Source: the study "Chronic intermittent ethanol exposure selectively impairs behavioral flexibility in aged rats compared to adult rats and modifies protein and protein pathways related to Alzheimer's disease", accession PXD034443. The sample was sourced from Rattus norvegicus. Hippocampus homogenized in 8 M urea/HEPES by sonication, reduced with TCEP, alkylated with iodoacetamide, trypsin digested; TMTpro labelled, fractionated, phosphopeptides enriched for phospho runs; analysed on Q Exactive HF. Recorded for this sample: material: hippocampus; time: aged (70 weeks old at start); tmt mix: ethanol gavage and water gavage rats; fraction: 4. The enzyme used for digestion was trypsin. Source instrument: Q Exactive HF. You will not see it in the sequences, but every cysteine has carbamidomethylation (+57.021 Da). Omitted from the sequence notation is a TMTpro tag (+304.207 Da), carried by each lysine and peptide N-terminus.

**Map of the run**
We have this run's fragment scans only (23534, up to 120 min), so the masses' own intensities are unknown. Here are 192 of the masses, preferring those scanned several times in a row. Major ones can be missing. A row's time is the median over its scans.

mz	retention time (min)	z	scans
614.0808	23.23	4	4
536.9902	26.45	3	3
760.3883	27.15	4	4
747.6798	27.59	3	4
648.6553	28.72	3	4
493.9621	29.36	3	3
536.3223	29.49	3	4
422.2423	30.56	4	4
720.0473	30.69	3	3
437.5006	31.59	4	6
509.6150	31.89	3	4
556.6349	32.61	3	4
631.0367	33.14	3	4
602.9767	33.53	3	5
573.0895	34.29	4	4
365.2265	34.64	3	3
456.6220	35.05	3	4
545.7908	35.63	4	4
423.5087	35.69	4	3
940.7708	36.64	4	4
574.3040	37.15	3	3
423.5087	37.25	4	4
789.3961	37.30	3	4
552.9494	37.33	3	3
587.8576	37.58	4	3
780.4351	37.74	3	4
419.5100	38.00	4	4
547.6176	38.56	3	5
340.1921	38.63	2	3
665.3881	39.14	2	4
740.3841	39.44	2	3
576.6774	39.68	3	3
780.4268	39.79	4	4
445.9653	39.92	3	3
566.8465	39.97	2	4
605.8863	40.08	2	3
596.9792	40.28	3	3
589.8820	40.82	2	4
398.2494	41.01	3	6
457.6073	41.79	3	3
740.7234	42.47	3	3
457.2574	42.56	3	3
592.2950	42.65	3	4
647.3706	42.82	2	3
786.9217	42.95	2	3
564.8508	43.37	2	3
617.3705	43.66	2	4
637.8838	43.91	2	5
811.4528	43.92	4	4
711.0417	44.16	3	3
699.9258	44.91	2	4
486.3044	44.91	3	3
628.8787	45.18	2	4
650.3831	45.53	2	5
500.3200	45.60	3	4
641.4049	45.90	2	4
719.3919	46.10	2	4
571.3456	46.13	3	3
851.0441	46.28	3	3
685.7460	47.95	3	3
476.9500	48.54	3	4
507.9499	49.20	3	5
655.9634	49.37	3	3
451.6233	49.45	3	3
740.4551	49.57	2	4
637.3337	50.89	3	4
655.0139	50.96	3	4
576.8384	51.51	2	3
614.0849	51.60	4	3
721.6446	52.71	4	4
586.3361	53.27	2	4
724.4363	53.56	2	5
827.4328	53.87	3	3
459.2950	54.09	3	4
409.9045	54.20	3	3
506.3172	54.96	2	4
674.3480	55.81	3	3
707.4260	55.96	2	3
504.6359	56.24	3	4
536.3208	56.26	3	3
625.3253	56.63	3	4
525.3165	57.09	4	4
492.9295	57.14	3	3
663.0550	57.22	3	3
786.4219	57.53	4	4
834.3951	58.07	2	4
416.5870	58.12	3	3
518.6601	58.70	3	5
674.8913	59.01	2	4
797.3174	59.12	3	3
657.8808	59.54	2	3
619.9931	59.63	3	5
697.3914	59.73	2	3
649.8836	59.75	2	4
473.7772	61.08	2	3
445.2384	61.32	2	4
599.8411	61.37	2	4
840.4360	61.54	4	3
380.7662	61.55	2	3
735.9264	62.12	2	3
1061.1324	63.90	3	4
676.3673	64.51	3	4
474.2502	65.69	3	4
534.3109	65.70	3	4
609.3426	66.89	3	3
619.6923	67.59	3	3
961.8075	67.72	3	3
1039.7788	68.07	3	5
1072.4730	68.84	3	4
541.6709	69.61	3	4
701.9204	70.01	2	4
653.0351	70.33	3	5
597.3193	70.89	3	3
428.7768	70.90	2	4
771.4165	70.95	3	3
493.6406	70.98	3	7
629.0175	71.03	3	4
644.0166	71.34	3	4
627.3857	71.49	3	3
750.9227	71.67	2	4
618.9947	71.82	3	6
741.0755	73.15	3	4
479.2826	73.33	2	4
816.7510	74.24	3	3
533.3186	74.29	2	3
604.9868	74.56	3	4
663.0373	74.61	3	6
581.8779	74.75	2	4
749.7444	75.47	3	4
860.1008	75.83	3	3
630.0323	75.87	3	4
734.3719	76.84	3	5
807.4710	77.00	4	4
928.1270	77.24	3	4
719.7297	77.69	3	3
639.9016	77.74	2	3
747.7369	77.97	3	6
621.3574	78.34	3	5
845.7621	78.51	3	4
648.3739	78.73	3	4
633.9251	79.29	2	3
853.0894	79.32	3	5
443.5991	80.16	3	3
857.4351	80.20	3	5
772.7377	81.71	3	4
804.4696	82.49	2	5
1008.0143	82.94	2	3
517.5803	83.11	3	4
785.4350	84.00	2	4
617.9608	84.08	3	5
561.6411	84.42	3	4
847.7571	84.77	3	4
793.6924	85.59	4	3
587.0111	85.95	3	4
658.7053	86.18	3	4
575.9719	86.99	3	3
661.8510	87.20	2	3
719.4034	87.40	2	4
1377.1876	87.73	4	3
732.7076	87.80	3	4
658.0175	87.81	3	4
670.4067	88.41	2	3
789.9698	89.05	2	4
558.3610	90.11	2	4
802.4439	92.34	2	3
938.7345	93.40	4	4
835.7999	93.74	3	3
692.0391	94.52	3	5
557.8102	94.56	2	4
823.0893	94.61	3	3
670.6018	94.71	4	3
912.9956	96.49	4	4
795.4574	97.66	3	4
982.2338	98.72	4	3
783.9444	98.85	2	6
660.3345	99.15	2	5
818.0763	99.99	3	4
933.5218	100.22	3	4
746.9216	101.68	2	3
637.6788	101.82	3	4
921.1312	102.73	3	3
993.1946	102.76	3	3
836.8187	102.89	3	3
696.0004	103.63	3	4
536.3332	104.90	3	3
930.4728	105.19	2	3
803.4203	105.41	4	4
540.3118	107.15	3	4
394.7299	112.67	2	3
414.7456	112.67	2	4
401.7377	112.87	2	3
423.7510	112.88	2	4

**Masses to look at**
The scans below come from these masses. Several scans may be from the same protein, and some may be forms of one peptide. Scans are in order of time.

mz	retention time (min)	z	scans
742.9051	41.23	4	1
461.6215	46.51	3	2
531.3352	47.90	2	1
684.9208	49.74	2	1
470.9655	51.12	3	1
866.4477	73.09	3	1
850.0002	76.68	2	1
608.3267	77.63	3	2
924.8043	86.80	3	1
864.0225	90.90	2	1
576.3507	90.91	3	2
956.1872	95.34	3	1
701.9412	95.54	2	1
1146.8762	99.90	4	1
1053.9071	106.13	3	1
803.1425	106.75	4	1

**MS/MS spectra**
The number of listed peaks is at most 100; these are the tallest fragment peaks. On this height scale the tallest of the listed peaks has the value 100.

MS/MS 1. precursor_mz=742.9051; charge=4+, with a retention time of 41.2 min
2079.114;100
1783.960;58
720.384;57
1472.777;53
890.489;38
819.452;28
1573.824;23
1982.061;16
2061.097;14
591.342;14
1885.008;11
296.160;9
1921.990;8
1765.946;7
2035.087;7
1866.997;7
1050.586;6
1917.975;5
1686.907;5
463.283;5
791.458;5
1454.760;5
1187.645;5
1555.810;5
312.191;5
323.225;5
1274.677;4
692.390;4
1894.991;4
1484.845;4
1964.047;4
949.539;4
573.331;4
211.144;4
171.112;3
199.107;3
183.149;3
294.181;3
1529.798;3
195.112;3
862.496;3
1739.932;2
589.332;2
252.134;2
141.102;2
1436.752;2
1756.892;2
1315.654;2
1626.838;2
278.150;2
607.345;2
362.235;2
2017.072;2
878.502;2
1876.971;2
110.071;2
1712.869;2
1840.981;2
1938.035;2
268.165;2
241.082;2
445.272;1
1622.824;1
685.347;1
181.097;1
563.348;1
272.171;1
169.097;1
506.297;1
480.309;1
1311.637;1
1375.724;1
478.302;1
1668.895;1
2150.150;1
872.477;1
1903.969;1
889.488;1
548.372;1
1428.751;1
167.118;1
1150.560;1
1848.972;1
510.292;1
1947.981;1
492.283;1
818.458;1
Best match: no reliable match

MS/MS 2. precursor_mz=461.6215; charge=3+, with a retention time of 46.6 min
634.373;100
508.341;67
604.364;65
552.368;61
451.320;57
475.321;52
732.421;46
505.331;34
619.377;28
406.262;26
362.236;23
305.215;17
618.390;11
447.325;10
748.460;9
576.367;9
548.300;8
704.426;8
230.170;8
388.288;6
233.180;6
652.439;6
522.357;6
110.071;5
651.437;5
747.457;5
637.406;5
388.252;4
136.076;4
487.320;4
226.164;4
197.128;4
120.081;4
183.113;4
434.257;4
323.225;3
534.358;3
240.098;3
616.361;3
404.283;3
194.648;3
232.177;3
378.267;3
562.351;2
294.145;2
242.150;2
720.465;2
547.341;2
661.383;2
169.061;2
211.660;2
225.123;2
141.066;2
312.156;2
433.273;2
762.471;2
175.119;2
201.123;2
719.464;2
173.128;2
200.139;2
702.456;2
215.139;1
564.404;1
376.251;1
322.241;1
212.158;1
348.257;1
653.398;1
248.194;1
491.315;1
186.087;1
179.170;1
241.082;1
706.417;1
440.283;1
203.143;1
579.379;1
Best match: GLEQVTK
P(correct): 0.90
Next best: TVELQGK (0.10)
The fragments do not clearly separate these candidates.
From: HECT domain E3 ubiquitin protein ligase 4 (Hectd4, A0A8I5ZZM0)
What each peak is under the best match:
ion	m/z
int VT-CO	173.128
int VT-H2O	183.113
int VT	201.123
y1^2	226.164
whole tag	305.215
b1	362.236
a2	447.325
y1	451.320
b2	475.321
y2-H2O	534.358
y2	552.368
a3	576.367
b3	604.364
y3	651.437
a4	704.426
b4	732.421
y4-NH3	762.471

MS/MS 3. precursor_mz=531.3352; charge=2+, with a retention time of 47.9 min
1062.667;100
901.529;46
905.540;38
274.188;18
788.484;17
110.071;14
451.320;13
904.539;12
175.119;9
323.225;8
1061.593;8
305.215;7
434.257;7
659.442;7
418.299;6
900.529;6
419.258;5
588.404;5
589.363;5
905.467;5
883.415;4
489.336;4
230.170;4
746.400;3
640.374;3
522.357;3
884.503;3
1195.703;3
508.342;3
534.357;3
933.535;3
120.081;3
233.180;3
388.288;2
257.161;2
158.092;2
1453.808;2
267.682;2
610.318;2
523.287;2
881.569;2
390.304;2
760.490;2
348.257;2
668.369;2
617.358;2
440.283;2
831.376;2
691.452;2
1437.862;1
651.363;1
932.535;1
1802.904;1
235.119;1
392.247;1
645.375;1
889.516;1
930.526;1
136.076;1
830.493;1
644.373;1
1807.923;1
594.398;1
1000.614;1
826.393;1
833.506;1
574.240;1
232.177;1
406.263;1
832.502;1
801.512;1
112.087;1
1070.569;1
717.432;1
Best match: LAVAEVR
P(correct): 0.80
Next best: something else (0.20)
From: Nucleoprotein TPR (Tpr, F1MA98), if the peptide is right
What each peak is:
ion	m/z
immonium R-NH3	112.087
y1-NH3	158.092
y1	175.119
y2-NH3	257.161
y2	274.188
whole tag	305.215
a1	390.304
b1	418.299
b2	489.336
b3	588.404
y6	644.373
b4	659.442
a5	760.490
b5	788.484

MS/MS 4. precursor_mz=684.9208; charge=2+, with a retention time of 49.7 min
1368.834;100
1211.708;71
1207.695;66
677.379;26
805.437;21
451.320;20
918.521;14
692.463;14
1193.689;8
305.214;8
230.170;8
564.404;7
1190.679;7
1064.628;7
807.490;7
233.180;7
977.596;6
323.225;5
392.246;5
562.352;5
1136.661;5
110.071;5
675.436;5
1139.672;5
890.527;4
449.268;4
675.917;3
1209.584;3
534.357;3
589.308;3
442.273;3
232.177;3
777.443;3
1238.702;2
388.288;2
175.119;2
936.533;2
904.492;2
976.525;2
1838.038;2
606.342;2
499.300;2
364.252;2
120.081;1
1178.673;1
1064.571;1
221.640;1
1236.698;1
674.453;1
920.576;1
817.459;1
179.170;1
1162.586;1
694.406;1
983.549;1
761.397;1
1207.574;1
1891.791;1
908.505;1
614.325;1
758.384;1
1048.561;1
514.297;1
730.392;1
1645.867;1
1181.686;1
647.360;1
Best match: SGLDQIK
P(correct): 0.99
From: HECT domain E3 ubiquitin protein ligase 4 (Hectd4, A0A8I5ZZM0)
What each peak is:
ion	m/z
whole tag	305.214
a1	364.252
b1	392.246
b2	449.268
y1	451.320
a3	534.357
b3	562.352
y2	564.404
y3-H2O	674.453
y3-NH3	675.436
prec-H2O^2	675.917
b4	677.379
y3	692.463
a5	777.443
b5	805.437
y4	807.490
a6	890.527
b6	918.521
y5	920.576
y6	977.596
prec	1368.834

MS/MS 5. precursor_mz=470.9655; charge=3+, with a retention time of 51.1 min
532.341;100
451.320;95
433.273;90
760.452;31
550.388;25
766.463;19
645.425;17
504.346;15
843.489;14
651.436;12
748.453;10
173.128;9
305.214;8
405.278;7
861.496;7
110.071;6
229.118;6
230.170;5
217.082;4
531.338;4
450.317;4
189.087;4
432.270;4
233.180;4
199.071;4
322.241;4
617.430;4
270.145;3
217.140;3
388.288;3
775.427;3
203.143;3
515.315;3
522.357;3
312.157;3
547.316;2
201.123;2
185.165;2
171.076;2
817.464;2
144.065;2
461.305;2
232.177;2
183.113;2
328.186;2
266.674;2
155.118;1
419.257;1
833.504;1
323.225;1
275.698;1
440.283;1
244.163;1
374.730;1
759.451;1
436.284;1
Best match: QVIDTVK
P(correct): 0.99
From: Syntaphilin (Snph, B5DF41)
What each peak is:
ion	m/z
int TV-CO	173.128
int TV-H2O	183.113
int DT-CO	189.087
int DT-H2O	199.071
int TV	201.123
int DT	217.082
int ID	229.118
y2^2	275.698
whole tag	305.214
int VID	328.186
y4-H2O^2	374.730
a1	405.278
b1	433.273
y1	451.320
a2	504.346
b2-NH3	515.315
b2	532.341
y2	550.388
a3	617.430
b3	645.425
y3	651.436
y4-H2O	748.453
b4	760.452
y4	766.463
a5	833.504
b5-H2O	843.489
b5	861.496

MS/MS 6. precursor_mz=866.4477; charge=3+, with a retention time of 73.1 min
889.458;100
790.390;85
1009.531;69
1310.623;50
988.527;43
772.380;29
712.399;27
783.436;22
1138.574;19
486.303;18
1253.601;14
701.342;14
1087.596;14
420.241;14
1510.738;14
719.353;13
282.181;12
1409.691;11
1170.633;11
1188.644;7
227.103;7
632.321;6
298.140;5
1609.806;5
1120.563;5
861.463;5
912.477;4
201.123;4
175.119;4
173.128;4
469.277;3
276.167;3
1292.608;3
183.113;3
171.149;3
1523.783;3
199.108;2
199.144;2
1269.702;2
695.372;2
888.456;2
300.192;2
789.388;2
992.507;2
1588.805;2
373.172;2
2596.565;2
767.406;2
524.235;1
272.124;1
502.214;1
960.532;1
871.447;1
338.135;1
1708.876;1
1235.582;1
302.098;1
Best match: DPDSAVVVTVGDEPEAPEPITR
P(correct): 0.99
From: Syntaphilin (Snph, B5DF41)
What each peak is:
ion	m/z
int VV-CO	171.149
int VT-CO	173.128
y1	175.119
int VT-H2O	183.113
int EP-CO	199.108
int VV	199.144
int VT	201.123
int EP	227.103
int VGD	272.124
y2	276.167
int VVT-H2O	282.181
int PEA	298.140
int VVT	300.192
int GDE	302.098
int DSAV	373.172
b1	420.241
y4-NH3	469.277
y4	486.303
int PEAPE	524.235
b3	632.321
y6-NH3	695.372
b4-H2O	701.342
y6	712.399
b4	719.353
b5-H2O	772.380
y7	783.436
b5	790.390
a6	861.463
b6-H2O	871.447
b6	889.458
y8	912.477
a7	960.532
b7	988.527
y9-NH3	992.507
y9	1009.531
b8	1087.596
y10-H2O	1120.563
y10	1138.574
b9-H2O	1170.633
b9	1188.644
y11-H2O	1235.582
y11	1253.601
b10-H2O	1269.702
y12-H2O	1292.608
y12	1310.623
y13	1409.691
y14	1510.738
b13	1588.805
y15	1609.806
y16	1708.876

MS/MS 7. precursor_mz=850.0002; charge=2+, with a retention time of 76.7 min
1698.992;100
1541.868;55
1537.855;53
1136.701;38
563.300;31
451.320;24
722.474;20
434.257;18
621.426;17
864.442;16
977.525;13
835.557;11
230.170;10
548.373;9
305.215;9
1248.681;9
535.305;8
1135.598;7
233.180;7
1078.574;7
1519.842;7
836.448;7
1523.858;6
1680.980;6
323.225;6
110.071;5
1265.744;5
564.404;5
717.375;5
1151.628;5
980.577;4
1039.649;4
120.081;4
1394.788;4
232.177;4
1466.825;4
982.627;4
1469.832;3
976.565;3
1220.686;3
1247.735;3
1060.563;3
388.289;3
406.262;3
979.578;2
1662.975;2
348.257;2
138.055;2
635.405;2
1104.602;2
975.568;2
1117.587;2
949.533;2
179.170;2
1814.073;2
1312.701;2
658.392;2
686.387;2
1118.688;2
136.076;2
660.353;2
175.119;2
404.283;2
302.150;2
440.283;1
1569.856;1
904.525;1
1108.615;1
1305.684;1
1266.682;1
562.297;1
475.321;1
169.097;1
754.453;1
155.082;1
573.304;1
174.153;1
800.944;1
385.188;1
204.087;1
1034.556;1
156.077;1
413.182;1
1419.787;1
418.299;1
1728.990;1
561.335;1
Best match: EEPGFLTGLK
P(correct): 0.99
From: HECT domain E3 ubiquitin protein ligase 4 (Hectd4, A0A8I5ZZM0)
What each peak is:
ion	m/z
immonium F	120.081
int PG	155.082
int PGF	302.150
whole tag	305.215
a1	406.262
b1	434.257
y1	451.320
a2	535.305
b2	563.300
y2	564.404
int PGFLTG	573.304
y3	621.426
b3	660.353
b4	717.375
y4	722.474
y5	835.557
a5	836.448
b5	864.442
a6	949.533
b6	977.525
y6	982.627
y7	1039.649
b7-H2O	1060.563
b7	1078.574
b8-H2O	1117.587
y8-H2O	1118.688
b8	1135.598
y8	1136.701
a9	1220.686
y9-H2O	1247.735
b9	1248.681
y9	1265.744
prec	1698.992

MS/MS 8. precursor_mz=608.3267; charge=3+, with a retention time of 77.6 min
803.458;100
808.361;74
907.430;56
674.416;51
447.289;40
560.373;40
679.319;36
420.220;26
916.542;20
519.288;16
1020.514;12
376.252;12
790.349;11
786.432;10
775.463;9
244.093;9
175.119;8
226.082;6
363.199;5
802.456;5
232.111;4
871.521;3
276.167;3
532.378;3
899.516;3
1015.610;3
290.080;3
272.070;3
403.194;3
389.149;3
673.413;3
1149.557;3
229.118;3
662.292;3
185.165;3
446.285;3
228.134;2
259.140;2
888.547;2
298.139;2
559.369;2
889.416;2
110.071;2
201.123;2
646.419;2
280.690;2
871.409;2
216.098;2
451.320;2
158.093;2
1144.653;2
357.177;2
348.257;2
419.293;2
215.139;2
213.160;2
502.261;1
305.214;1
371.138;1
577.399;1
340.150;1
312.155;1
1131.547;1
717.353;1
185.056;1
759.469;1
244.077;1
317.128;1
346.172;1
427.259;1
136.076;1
Best match: AALNELVECVGSTR
P(correct): 0.99
From: Serine/threonine-protein phosphatase 2A 56 kDa regulatory subunit beta isoform (Ppp2r5b, Q80W83)
What each peak is:
ion	m/z
y1-NH3	158.093
y1	175.119
int LV-CO	185.165
int VE-CO	201.123
int LV	213.160
int NE-CO	216.098
int NE-H2O	226.082
int LN	228.134
int VE	229.118
int NE	244.093
y2-NH3	259.140
int EC-H2O	272.070
y2	276.167
int EC	290.080
whole tag	305.214
int CVG	317.128
y3-NH3	346.172
a1	348.257
int LNE	357.177
y3	363.199
int VEC-H2O	371.138
b1	376.252
int VEC	389.149
y4-NH3	403.194
a2	419.293
y4	420.220
b2	447.289
y5-NH3	502.261
y5	519.288
a3	532.378
b3	560.373
a4	646.419
y6-NH3	662.292
b4	674.416
y6	679.319
a5	775.463
b5-NH3	786.432
y7-H2O	790.349
b5	803.458
y7	808.361
a6	888.547
y8-H2O	889.416
b6-NH3	899.516
y8	907.430
b6	916.542
b7	1015.610
y9	1020.514
y10-H2O	1131.547
b8	1144.653
y10	1149.557

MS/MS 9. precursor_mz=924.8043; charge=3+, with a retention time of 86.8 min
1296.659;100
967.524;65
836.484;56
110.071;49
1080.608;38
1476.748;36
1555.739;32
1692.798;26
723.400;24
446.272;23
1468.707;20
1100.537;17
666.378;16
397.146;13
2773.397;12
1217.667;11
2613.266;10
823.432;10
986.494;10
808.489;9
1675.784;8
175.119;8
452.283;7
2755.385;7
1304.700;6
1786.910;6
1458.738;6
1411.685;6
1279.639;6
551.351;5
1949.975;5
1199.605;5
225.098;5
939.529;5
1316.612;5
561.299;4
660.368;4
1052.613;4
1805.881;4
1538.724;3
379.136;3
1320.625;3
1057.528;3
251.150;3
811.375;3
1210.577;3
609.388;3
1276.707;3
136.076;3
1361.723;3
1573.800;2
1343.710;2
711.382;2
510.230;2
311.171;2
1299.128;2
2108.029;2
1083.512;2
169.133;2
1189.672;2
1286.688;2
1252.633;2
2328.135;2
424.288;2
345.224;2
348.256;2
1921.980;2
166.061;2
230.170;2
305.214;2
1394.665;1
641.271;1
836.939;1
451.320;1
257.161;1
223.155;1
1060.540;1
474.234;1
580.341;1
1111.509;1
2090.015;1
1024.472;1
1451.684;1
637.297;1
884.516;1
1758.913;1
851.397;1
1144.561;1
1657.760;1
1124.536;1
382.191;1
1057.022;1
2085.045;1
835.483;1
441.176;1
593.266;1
Best match: FVDGLMIHSGDPVNYYVDTAVR
P(correct): 0.99
From: Small ribosomal subunit protein uS3 (Rps3, P62909)
What each peak is:
ion	m/z
immonium H	110.071
immonium Y	136.076
y1	175.119
int IH-CO	223.155
int HS	225.098
int IH	251.150
y2-NH3	257.161
whole tag	305.214
int PVN	311.171
y3	345.224
int MIH	382.191
int HSGD	397.146
a1	424.288
int NYY	441.176
y4	446.272
b1	452.283
int PVNY	474.234
b2	551.351
y5	561.299
int PVNYY	637.297
y6	660.368
b3	666.378
b4	723.400
a5	808.489
y7	823.432
b5	836.484
b13^2	836.939
a6	939.529
b6	967.524
y8	986.494
a7	1052.613
b16^2	1057.022
b7	1080.608
y9-NH3	1083.512
y9	1100.537
a8	1189.672
y10	1199.605
b8	1217.667
a9	1276.707
y11-NH3	1279.639
b9-H2O	1286.688
y11	1296.659
b9	1304.700
b10-H2O	1343.710
b10	1361.723
y12-NH3	1394.665
y12	1411.685
y13-NH3	1451.684
b11-H2O	1458.738
y13	1468.707
b11	1476.748
y14-NH3	1538.724
y14	1555.739
b12	1573.800
y15-NH3	1675.784
y15	1692.798
a14	1758.913
b14	1786.910
y16	1805.881
a15	1921.980
b15	1949.975
y19-NH3	2090.015

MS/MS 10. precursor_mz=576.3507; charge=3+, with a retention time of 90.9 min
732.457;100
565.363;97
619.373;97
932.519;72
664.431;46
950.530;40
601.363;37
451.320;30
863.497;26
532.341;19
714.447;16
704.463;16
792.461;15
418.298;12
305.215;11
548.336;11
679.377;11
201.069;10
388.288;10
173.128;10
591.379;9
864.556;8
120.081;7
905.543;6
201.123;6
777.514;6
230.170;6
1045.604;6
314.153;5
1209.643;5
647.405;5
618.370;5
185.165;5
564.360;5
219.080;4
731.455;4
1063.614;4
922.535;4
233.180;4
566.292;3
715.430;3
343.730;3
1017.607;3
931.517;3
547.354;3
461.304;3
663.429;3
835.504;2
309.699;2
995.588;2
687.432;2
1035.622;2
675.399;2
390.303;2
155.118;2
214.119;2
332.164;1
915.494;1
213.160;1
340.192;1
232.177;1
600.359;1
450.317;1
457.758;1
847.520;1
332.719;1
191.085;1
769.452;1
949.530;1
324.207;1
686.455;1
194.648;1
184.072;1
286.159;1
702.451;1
Best match: LNSLMSLVNK
P(correct): 0.99
From: 26S proteasome non-ATPase regulatory subunit 12 (Psmd12, Q5XIC6)
What each peak is:
ion	m/z
int SL-CO	173.128
int LV-CO	185.165
int MS-CO	191.085
int MS-H2O	201.069
int SL	201.123
int LV	213.160
int VN	214.119
int MS	219.080
whole tag	305.215
int SLM-H2O	314.153
y3-NH3^2	324.207
int SLM	332.164
y3^2	332.719
a1	390.303
b1	418.298
y1	451.320
b2	532.341
y2-H2O	547.354
y2-NH3	548.336
y2	565.363
a3	591.379
b3-H2O	601.363
b3	619.373
y3-NH3	647.405
y3	664.431
a4	704.463
b4-H2O	714.447
b4-NH3	715.430
b4	732.457
y4	777.514
a5	835.504
y5-NH3	847.520
b5	863.497
y5	864.556
a6	922.535
b6-H2O	932.519
b6	950.530
y6	995.588
a7	1035.622
b7-H2O	1045.604
b7	1063.614

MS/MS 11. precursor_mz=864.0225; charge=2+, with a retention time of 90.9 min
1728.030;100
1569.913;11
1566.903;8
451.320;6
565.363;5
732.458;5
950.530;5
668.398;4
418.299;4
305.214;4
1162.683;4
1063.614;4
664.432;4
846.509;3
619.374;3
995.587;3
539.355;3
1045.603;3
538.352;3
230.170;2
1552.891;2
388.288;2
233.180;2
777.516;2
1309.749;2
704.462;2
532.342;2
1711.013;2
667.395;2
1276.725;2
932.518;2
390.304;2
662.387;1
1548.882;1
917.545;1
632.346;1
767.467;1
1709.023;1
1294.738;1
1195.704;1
Same neutral mass as scan 10, at another charge and at about the same time. Recurring here: that scan's b4, b6, b7, y1, y2, y3, y4 and y6.
Best match: LNSLMSLVNK
P(correct): 0.99
From: 26S proteasome non-ATPase regulatory subunit 12 (Psmd12, Q5XIC6)
What each peak is:
ion	m/z
whole tag	305.214
a1	390.304
b1	418.299
y1	451.320
b2	532.342
y2	565.363
b3	619.374
y3	664.432
a4	704.462
b4	732.458
y4	777.516
b6-H2O	932.518
b6	950.530
y6	995.587
b7-H2O	1045.603
b7	1063.614
b8	1162.683
y8	1195.704
b9	1276.725
y9	1309.749

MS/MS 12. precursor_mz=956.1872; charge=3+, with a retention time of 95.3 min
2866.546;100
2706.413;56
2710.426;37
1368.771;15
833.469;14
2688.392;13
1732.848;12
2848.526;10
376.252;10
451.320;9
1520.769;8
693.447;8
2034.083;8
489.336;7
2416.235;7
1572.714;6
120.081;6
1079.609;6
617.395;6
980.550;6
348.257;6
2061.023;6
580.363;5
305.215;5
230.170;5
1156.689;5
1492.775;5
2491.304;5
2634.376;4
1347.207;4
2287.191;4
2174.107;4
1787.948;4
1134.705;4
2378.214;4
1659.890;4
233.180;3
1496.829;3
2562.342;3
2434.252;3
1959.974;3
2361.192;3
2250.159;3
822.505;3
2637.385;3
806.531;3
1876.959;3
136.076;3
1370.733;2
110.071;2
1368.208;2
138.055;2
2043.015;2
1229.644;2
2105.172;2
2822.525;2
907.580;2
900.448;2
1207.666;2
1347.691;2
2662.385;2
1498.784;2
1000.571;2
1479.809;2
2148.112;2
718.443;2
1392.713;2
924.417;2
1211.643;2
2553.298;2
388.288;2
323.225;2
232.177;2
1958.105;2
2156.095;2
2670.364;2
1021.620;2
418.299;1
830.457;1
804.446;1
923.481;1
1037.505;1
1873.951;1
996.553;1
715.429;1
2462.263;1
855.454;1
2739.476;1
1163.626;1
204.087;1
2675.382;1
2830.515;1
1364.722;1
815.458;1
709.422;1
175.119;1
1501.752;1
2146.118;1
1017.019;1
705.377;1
Best match: AIQTDFVQYQPDLNTILEK + a sodium ion in place of a proton (+21.982 Da) (site open)
P(correct): 0.90
From: Syntaphilin (Snph, B5DF41)
What each peak is:
ion	m/z
immonium F	120.081
immonium Y	136.076
whole tag	305.215
a1	348.257
b1	376.252
y1	451.320
b2	489.336
y2	580.363
b3	617.395
y3	693.447
b4	718.443
y4	806.531
b5-H2O	815.458
b5	833.469
y5	907.580
y6	1021.620
b7	1079.609
y7	1134.705
b8	1207.666
y9	1368.771
b9	1370.733
y10-NH3	1479.809
y10	1496.829
b10	1498.784
y11	1659.890
b12	1732.848
y12	1787.948
b14	1959.974
y14	2034.083
b15-H2O	2043.015
b15	2061.023
a16	2146.118
b16-H2O	2156.095
b16	2174.107
y16	2250.159
b17	2287.191
y17-NH3	2361.192
y17	2378.214
b18	2416.235
y18	2491.304
prec	2866.546

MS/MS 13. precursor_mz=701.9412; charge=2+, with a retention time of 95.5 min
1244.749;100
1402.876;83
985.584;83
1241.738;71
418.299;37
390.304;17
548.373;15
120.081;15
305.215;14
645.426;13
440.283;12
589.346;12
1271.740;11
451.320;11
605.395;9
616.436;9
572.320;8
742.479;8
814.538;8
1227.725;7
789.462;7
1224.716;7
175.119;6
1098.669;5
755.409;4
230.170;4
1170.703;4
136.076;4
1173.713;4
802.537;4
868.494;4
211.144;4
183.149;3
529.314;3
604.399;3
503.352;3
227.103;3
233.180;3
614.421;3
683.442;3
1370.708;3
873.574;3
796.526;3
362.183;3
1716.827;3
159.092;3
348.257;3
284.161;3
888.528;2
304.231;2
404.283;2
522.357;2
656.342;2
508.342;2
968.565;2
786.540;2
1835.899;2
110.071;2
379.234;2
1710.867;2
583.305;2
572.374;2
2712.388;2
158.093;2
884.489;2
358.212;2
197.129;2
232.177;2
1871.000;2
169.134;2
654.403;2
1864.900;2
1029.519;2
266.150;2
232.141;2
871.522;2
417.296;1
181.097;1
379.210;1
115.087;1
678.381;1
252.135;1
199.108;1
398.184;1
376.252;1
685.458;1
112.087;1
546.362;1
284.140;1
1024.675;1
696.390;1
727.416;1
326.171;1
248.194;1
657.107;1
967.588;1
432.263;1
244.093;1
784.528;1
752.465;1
Best match: LPVSIPLFGR
P(correct): 0.99
From: Proline-rich protein 7 (Prr7, P0C6T3)
What each peak is:
ion	m/z
immonium R-NH3	112.087
immonium F	120.081
y1-NH3	158.093
y1	175.119
y2	232.141
int PVS-H2O	266.150
int PVS	284.161
whole tag	305.215
int PLF	358.212
y3-NH3	362.183
y3	379.210
a1	390.304
b1	418.299
y5-NH3	572.320
y5	589.346
b3	614.421
b4-H2O	683.442
a5	786.540
y7	789.462
b5-H2O	796.526
b5	814.538
y8	888.528
y9-NH3	968.565
y9	985.584
b7	1024.675
prec	1402.876

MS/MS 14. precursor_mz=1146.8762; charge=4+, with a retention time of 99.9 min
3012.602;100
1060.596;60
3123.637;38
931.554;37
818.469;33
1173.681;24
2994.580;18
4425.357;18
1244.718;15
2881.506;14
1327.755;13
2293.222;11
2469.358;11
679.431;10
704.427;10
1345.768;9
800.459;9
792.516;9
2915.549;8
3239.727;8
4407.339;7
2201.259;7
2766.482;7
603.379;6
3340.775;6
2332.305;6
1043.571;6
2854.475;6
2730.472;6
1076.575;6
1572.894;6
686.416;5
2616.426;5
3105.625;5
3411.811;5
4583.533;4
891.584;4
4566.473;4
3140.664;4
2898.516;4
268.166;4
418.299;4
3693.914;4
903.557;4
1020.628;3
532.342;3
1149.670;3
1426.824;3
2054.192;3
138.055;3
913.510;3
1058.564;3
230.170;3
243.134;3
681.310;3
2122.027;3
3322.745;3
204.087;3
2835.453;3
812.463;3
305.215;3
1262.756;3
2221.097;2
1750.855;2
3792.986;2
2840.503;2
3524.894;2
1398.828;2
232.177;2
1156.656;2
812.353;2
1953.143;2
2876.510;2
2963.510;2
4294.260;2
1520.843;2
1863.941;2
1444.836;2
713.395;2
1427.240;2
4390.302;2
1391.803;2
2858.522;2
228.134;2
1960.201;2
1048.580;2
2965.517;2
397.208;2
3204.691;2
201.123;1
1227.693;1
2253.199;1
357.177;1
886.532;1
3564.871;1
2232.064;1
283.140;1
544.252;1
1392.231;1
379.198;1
Best match: LNATNIELATVQPGQNFHMFTKEELEEVIKDI
P(correct): 0.99
From: Proteasome subunit alpha type-5 (Psma5, P34064)
What each peak is:
ion	m/z
int TV	201.123
int NI	228.134
int IE	243.134
int QPG	283.140
whole tag	305.215
int NIE	357.177
b1	418.299
b2	532.342
int PGQNF	544.252
b3	603.379
y3	679.431
int PGQNFH	681.310
b4-H2O	686.416
b4	704.427
y4	792.516
b5-H2O	800.459
int MFTK	812.463
b5	818.469
y5	891.584
a6	903.557
b6	931.554
y6	1020.628
b7-NH3	1043.571
b7	1060.596
y7	1149.670
b8-NH3	1156.656
b8	1173.681
b9-NH3	1227.693
b9	1244.718
y8	1262.756
b10-H2O	1327.755
b10	1345.768
y9	1391.803
b11-H2O	1426.824
b11	1444.836
y10	1520.843
b12	1572.894
y11	1953.143
y12	2054.192
y13	2201.259
b18	2253.199
y14	2332.305
y15	2469.358
y16	2616.426
y17	2730.472
y18-H2O	2840.503
y18	2858.522
y19-NH3	2898.516
y19	2915.549
y20-H2O	2994.580
y20	3012.602
y21-NH3	3123.637
y21	3140.664
y22	3239.727
b24	3322.745
y23	3340.775
y24	3411.811
y25	3524.894
b26	3564.871
b27	3693.914
b28	3792.986

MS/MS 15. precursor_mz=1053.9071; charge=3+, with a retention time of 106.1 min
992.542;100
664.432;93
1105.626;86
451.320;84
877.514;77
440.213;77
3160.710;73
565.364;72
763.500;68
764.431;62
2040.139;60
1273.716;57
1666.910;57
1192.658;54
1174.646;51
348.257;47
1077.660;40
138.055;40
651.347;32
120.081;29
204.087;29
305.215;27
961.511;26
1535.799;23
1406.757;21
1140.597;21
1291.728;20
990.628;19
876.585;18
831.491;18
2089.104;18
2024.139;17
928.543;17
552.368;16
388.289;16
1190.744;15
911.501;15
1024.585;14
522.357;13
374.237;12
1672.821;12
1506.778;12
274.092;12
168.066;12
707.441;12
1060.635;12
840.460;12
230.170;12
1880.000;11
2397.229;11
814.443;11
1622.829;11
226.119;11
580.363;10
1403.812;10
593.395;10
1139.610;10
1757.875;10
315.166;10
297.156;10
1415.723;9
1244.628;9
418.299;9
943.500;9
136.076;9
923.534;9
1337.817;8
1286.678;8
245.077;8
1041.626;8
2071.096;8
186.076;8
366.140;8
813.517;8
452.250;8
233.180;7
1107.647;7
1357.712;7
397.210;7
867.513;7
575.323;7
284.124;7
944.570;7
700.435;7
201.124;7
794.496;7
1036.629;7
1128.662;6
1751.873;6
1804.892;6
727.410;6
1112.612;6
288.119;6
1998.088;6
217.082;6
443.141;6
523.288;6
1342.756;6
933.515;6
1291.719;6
Best match: M[+15.9949]AQLLDLSVDESEAFLSNLVVNK
P(correct): 0.99
From: 26S proteasome non-ATPase regulatory subunit 12 (Psmd12, Q5XIC6)
What each peak is:
ion	m/z
immonium F	120.081
int LS	201.124
int ES	217.082
int DE	245.077
int SEA	288.119
int LSN-H2O	297.156
whole tag	305.215
int LSN	315.166
y1	451.320
b1	452.250
b2	523.288
y2	565.364
b3	651.347
y3	664.432
b4-CH4SO	700.435
y4	763.500
b4	764.431
b5-CH4SO	813.517
y5	876.585
b5	877.514
b6-CH4SO	928.543
y6	990.628
b6	992.542
b7-CH4SO	1041.626
y7-NH3	1060.635
y7	1077.660
b7	1105.626
b8-CH4SO	1128.662
b8-H2O	1174.646
y8	1190.744
b8	1192.658
b9-H2O	1273.716
b9	1291.728
y9	1337.817
b10-CH4SO	1342.756
b10	1406.757
b11	1535.799
b12	1622.829
b13	1751.873
b14-H2O	1804.892
b19	2397.229

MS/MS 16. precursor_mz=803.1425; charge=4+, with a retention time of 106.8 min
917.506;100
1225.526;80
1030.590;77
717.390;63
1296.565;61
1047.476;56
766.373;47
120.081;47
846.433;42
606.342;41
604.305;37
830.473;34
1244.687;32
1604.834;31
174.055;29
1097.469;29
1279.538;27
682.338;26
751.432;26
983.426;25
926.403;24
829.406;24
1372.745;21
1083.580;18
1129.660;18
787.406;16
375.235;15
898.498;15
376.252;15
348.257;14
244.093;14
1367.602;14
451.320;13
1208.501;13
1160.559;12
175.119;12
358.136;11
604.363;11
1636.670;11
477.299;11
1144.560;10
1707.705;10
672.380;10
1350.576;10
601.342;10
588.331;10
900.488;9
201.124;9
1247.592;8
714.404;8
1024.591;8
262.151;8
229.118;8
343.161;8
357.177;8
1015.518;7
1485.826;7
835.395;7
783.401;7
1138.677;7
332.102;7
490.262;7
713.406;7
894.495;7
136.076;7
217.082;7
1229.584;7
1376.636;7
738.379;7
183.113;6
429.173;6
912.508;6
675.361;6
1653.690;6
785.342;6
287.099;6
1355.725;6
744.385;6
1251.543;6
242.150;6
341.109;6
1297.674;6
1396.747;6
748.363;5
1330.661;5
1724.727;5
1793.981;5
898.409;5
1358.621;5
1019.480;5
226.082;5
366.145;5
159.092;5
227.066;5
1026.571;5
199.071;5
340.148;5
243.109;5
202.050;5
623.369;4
Best match: ATECCGNQAAGNDALQDVLSLLNDLSR
P(correct): 0.99
From: HECT domain E3 ubiquitin protein ligase 4 (Hectd4, A0A8I5ZZM0)
What each peak is:
ion	m/z
y1	175.119
int LS-H2O	183.113
int LS	201.124
int DL	229.118
int LQ	242.150
int NQ	243.109
int QD	244.093
y2	262.151
int GND	287.099
int CGN	332.102
int QDV	343.161
a1	348.257
int LQD	357.177
int AGND	358.136
y3	375.235
b1	376.252
b2	477.299
y4	490.262
b3-H2O	588.331
y5	604.305
b3	606.342
y6	717.390
a4	738.379
b4-H2O	748.363
b4	766.373
y7	830.473
a5	898.409
y8	917.506
b5	926.403
b6	983.426
y9	1030.590
b7	1097.469
y10	1129.660
b8-NH3	1208.501
b8	1225.526
y11	1244.687
b9-NH3	1279.538
b9	1296.565
b10-NH3	1350.576
y12-NH3	1355.725
y25-NH3^2	1358.621
b10	1367.602
y12	1372.745
y13	1485.826
b13-NH3	1636.670
b13	1653.690
b14-NH3	1707.705
b14	1724.727
Another precursor seems to contribute: VAEFFQGVDVIVNASSVEDIDAGAIGQR, 4+, precursor 803.42. Ions: y6 601.342, b3 604.363, y7 672.380, b4 751.432, y8 787.406, b5 898.498, y9 900.488, y10 1015.518, b7 1083.580, y11 1144.560, b9 1297.674, y13 1330.661, b10 1396.747, b14 1793.981

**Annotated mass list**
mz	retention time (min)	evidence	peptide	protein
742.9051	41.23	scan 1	unassigned	-
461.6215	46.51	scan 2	GLEQVTK	Hectd4
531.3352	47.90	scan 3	LAVAEVR (uncertain)	Tpr, if the peptide is right
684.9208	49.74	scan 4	SGLDQIK	Hectd4
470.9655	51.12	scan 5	QVIDTVK	Snph
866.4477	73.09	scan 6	DPDSAVVVTVGDEPEAPEPITR	Snph
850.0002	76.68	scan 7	EEPGFLTGLK	Hectd4
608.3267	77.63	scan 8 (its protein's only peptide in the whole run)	AALNELVECVGSTR	Ppp2r5b (rests on one peptide)
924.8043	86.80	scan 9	FVDGLMIHSGDPVNYYVDTAVR	Rps3
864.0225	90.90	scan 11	LNSLMSLVNK	Psmd12
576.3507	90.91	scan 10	LNSLMSLVNK	Psmd12
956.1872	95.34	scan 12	AIQTDFVQYQPDLNTILEK, carrying a sodium ion in place of a proton (+21.982 Da) at an undetermined site	Snph
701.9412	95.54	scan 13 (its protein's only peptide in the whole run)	LPVSIPLFGR	Prr7 (rests on one peptide)
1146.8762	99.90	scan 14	LNATNIELATVQPGQNFHMFTKEELEEVIKDI	Psma5
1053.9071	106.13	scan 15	M[+15.9949]AQLLDLSVDESEAFLSNLVVNK	Psmd12
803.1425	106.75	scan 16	ATECCGNQAAGNDALQDVLSLLNDLSR	Hectd4

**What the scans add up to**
- Scans 2, 4, 7 and 16: 4 peptides of HECT domain E3 ubiquitin protein ligase 4 (Hectd4, A0A8I5ZZM0). These scans cover residues 1045-1051, 1133-1142, 1878-1904 and 2788-2794 of its 4506 residues.
- Scans 5, 6 and 12: 3 peptides of Syntaphilin (Snph, B5DF41). These scans cover residues 147-153, 313-331 and 358-379 of its 504 residues.
- Scans 10, 11 and 15: 2 peptides of 26S proteasome non-ATPase regulatory subunit 12 (Psmd12, Q5XIC6). These scans cover residues 378-400 and 432-441 of its 456 residues.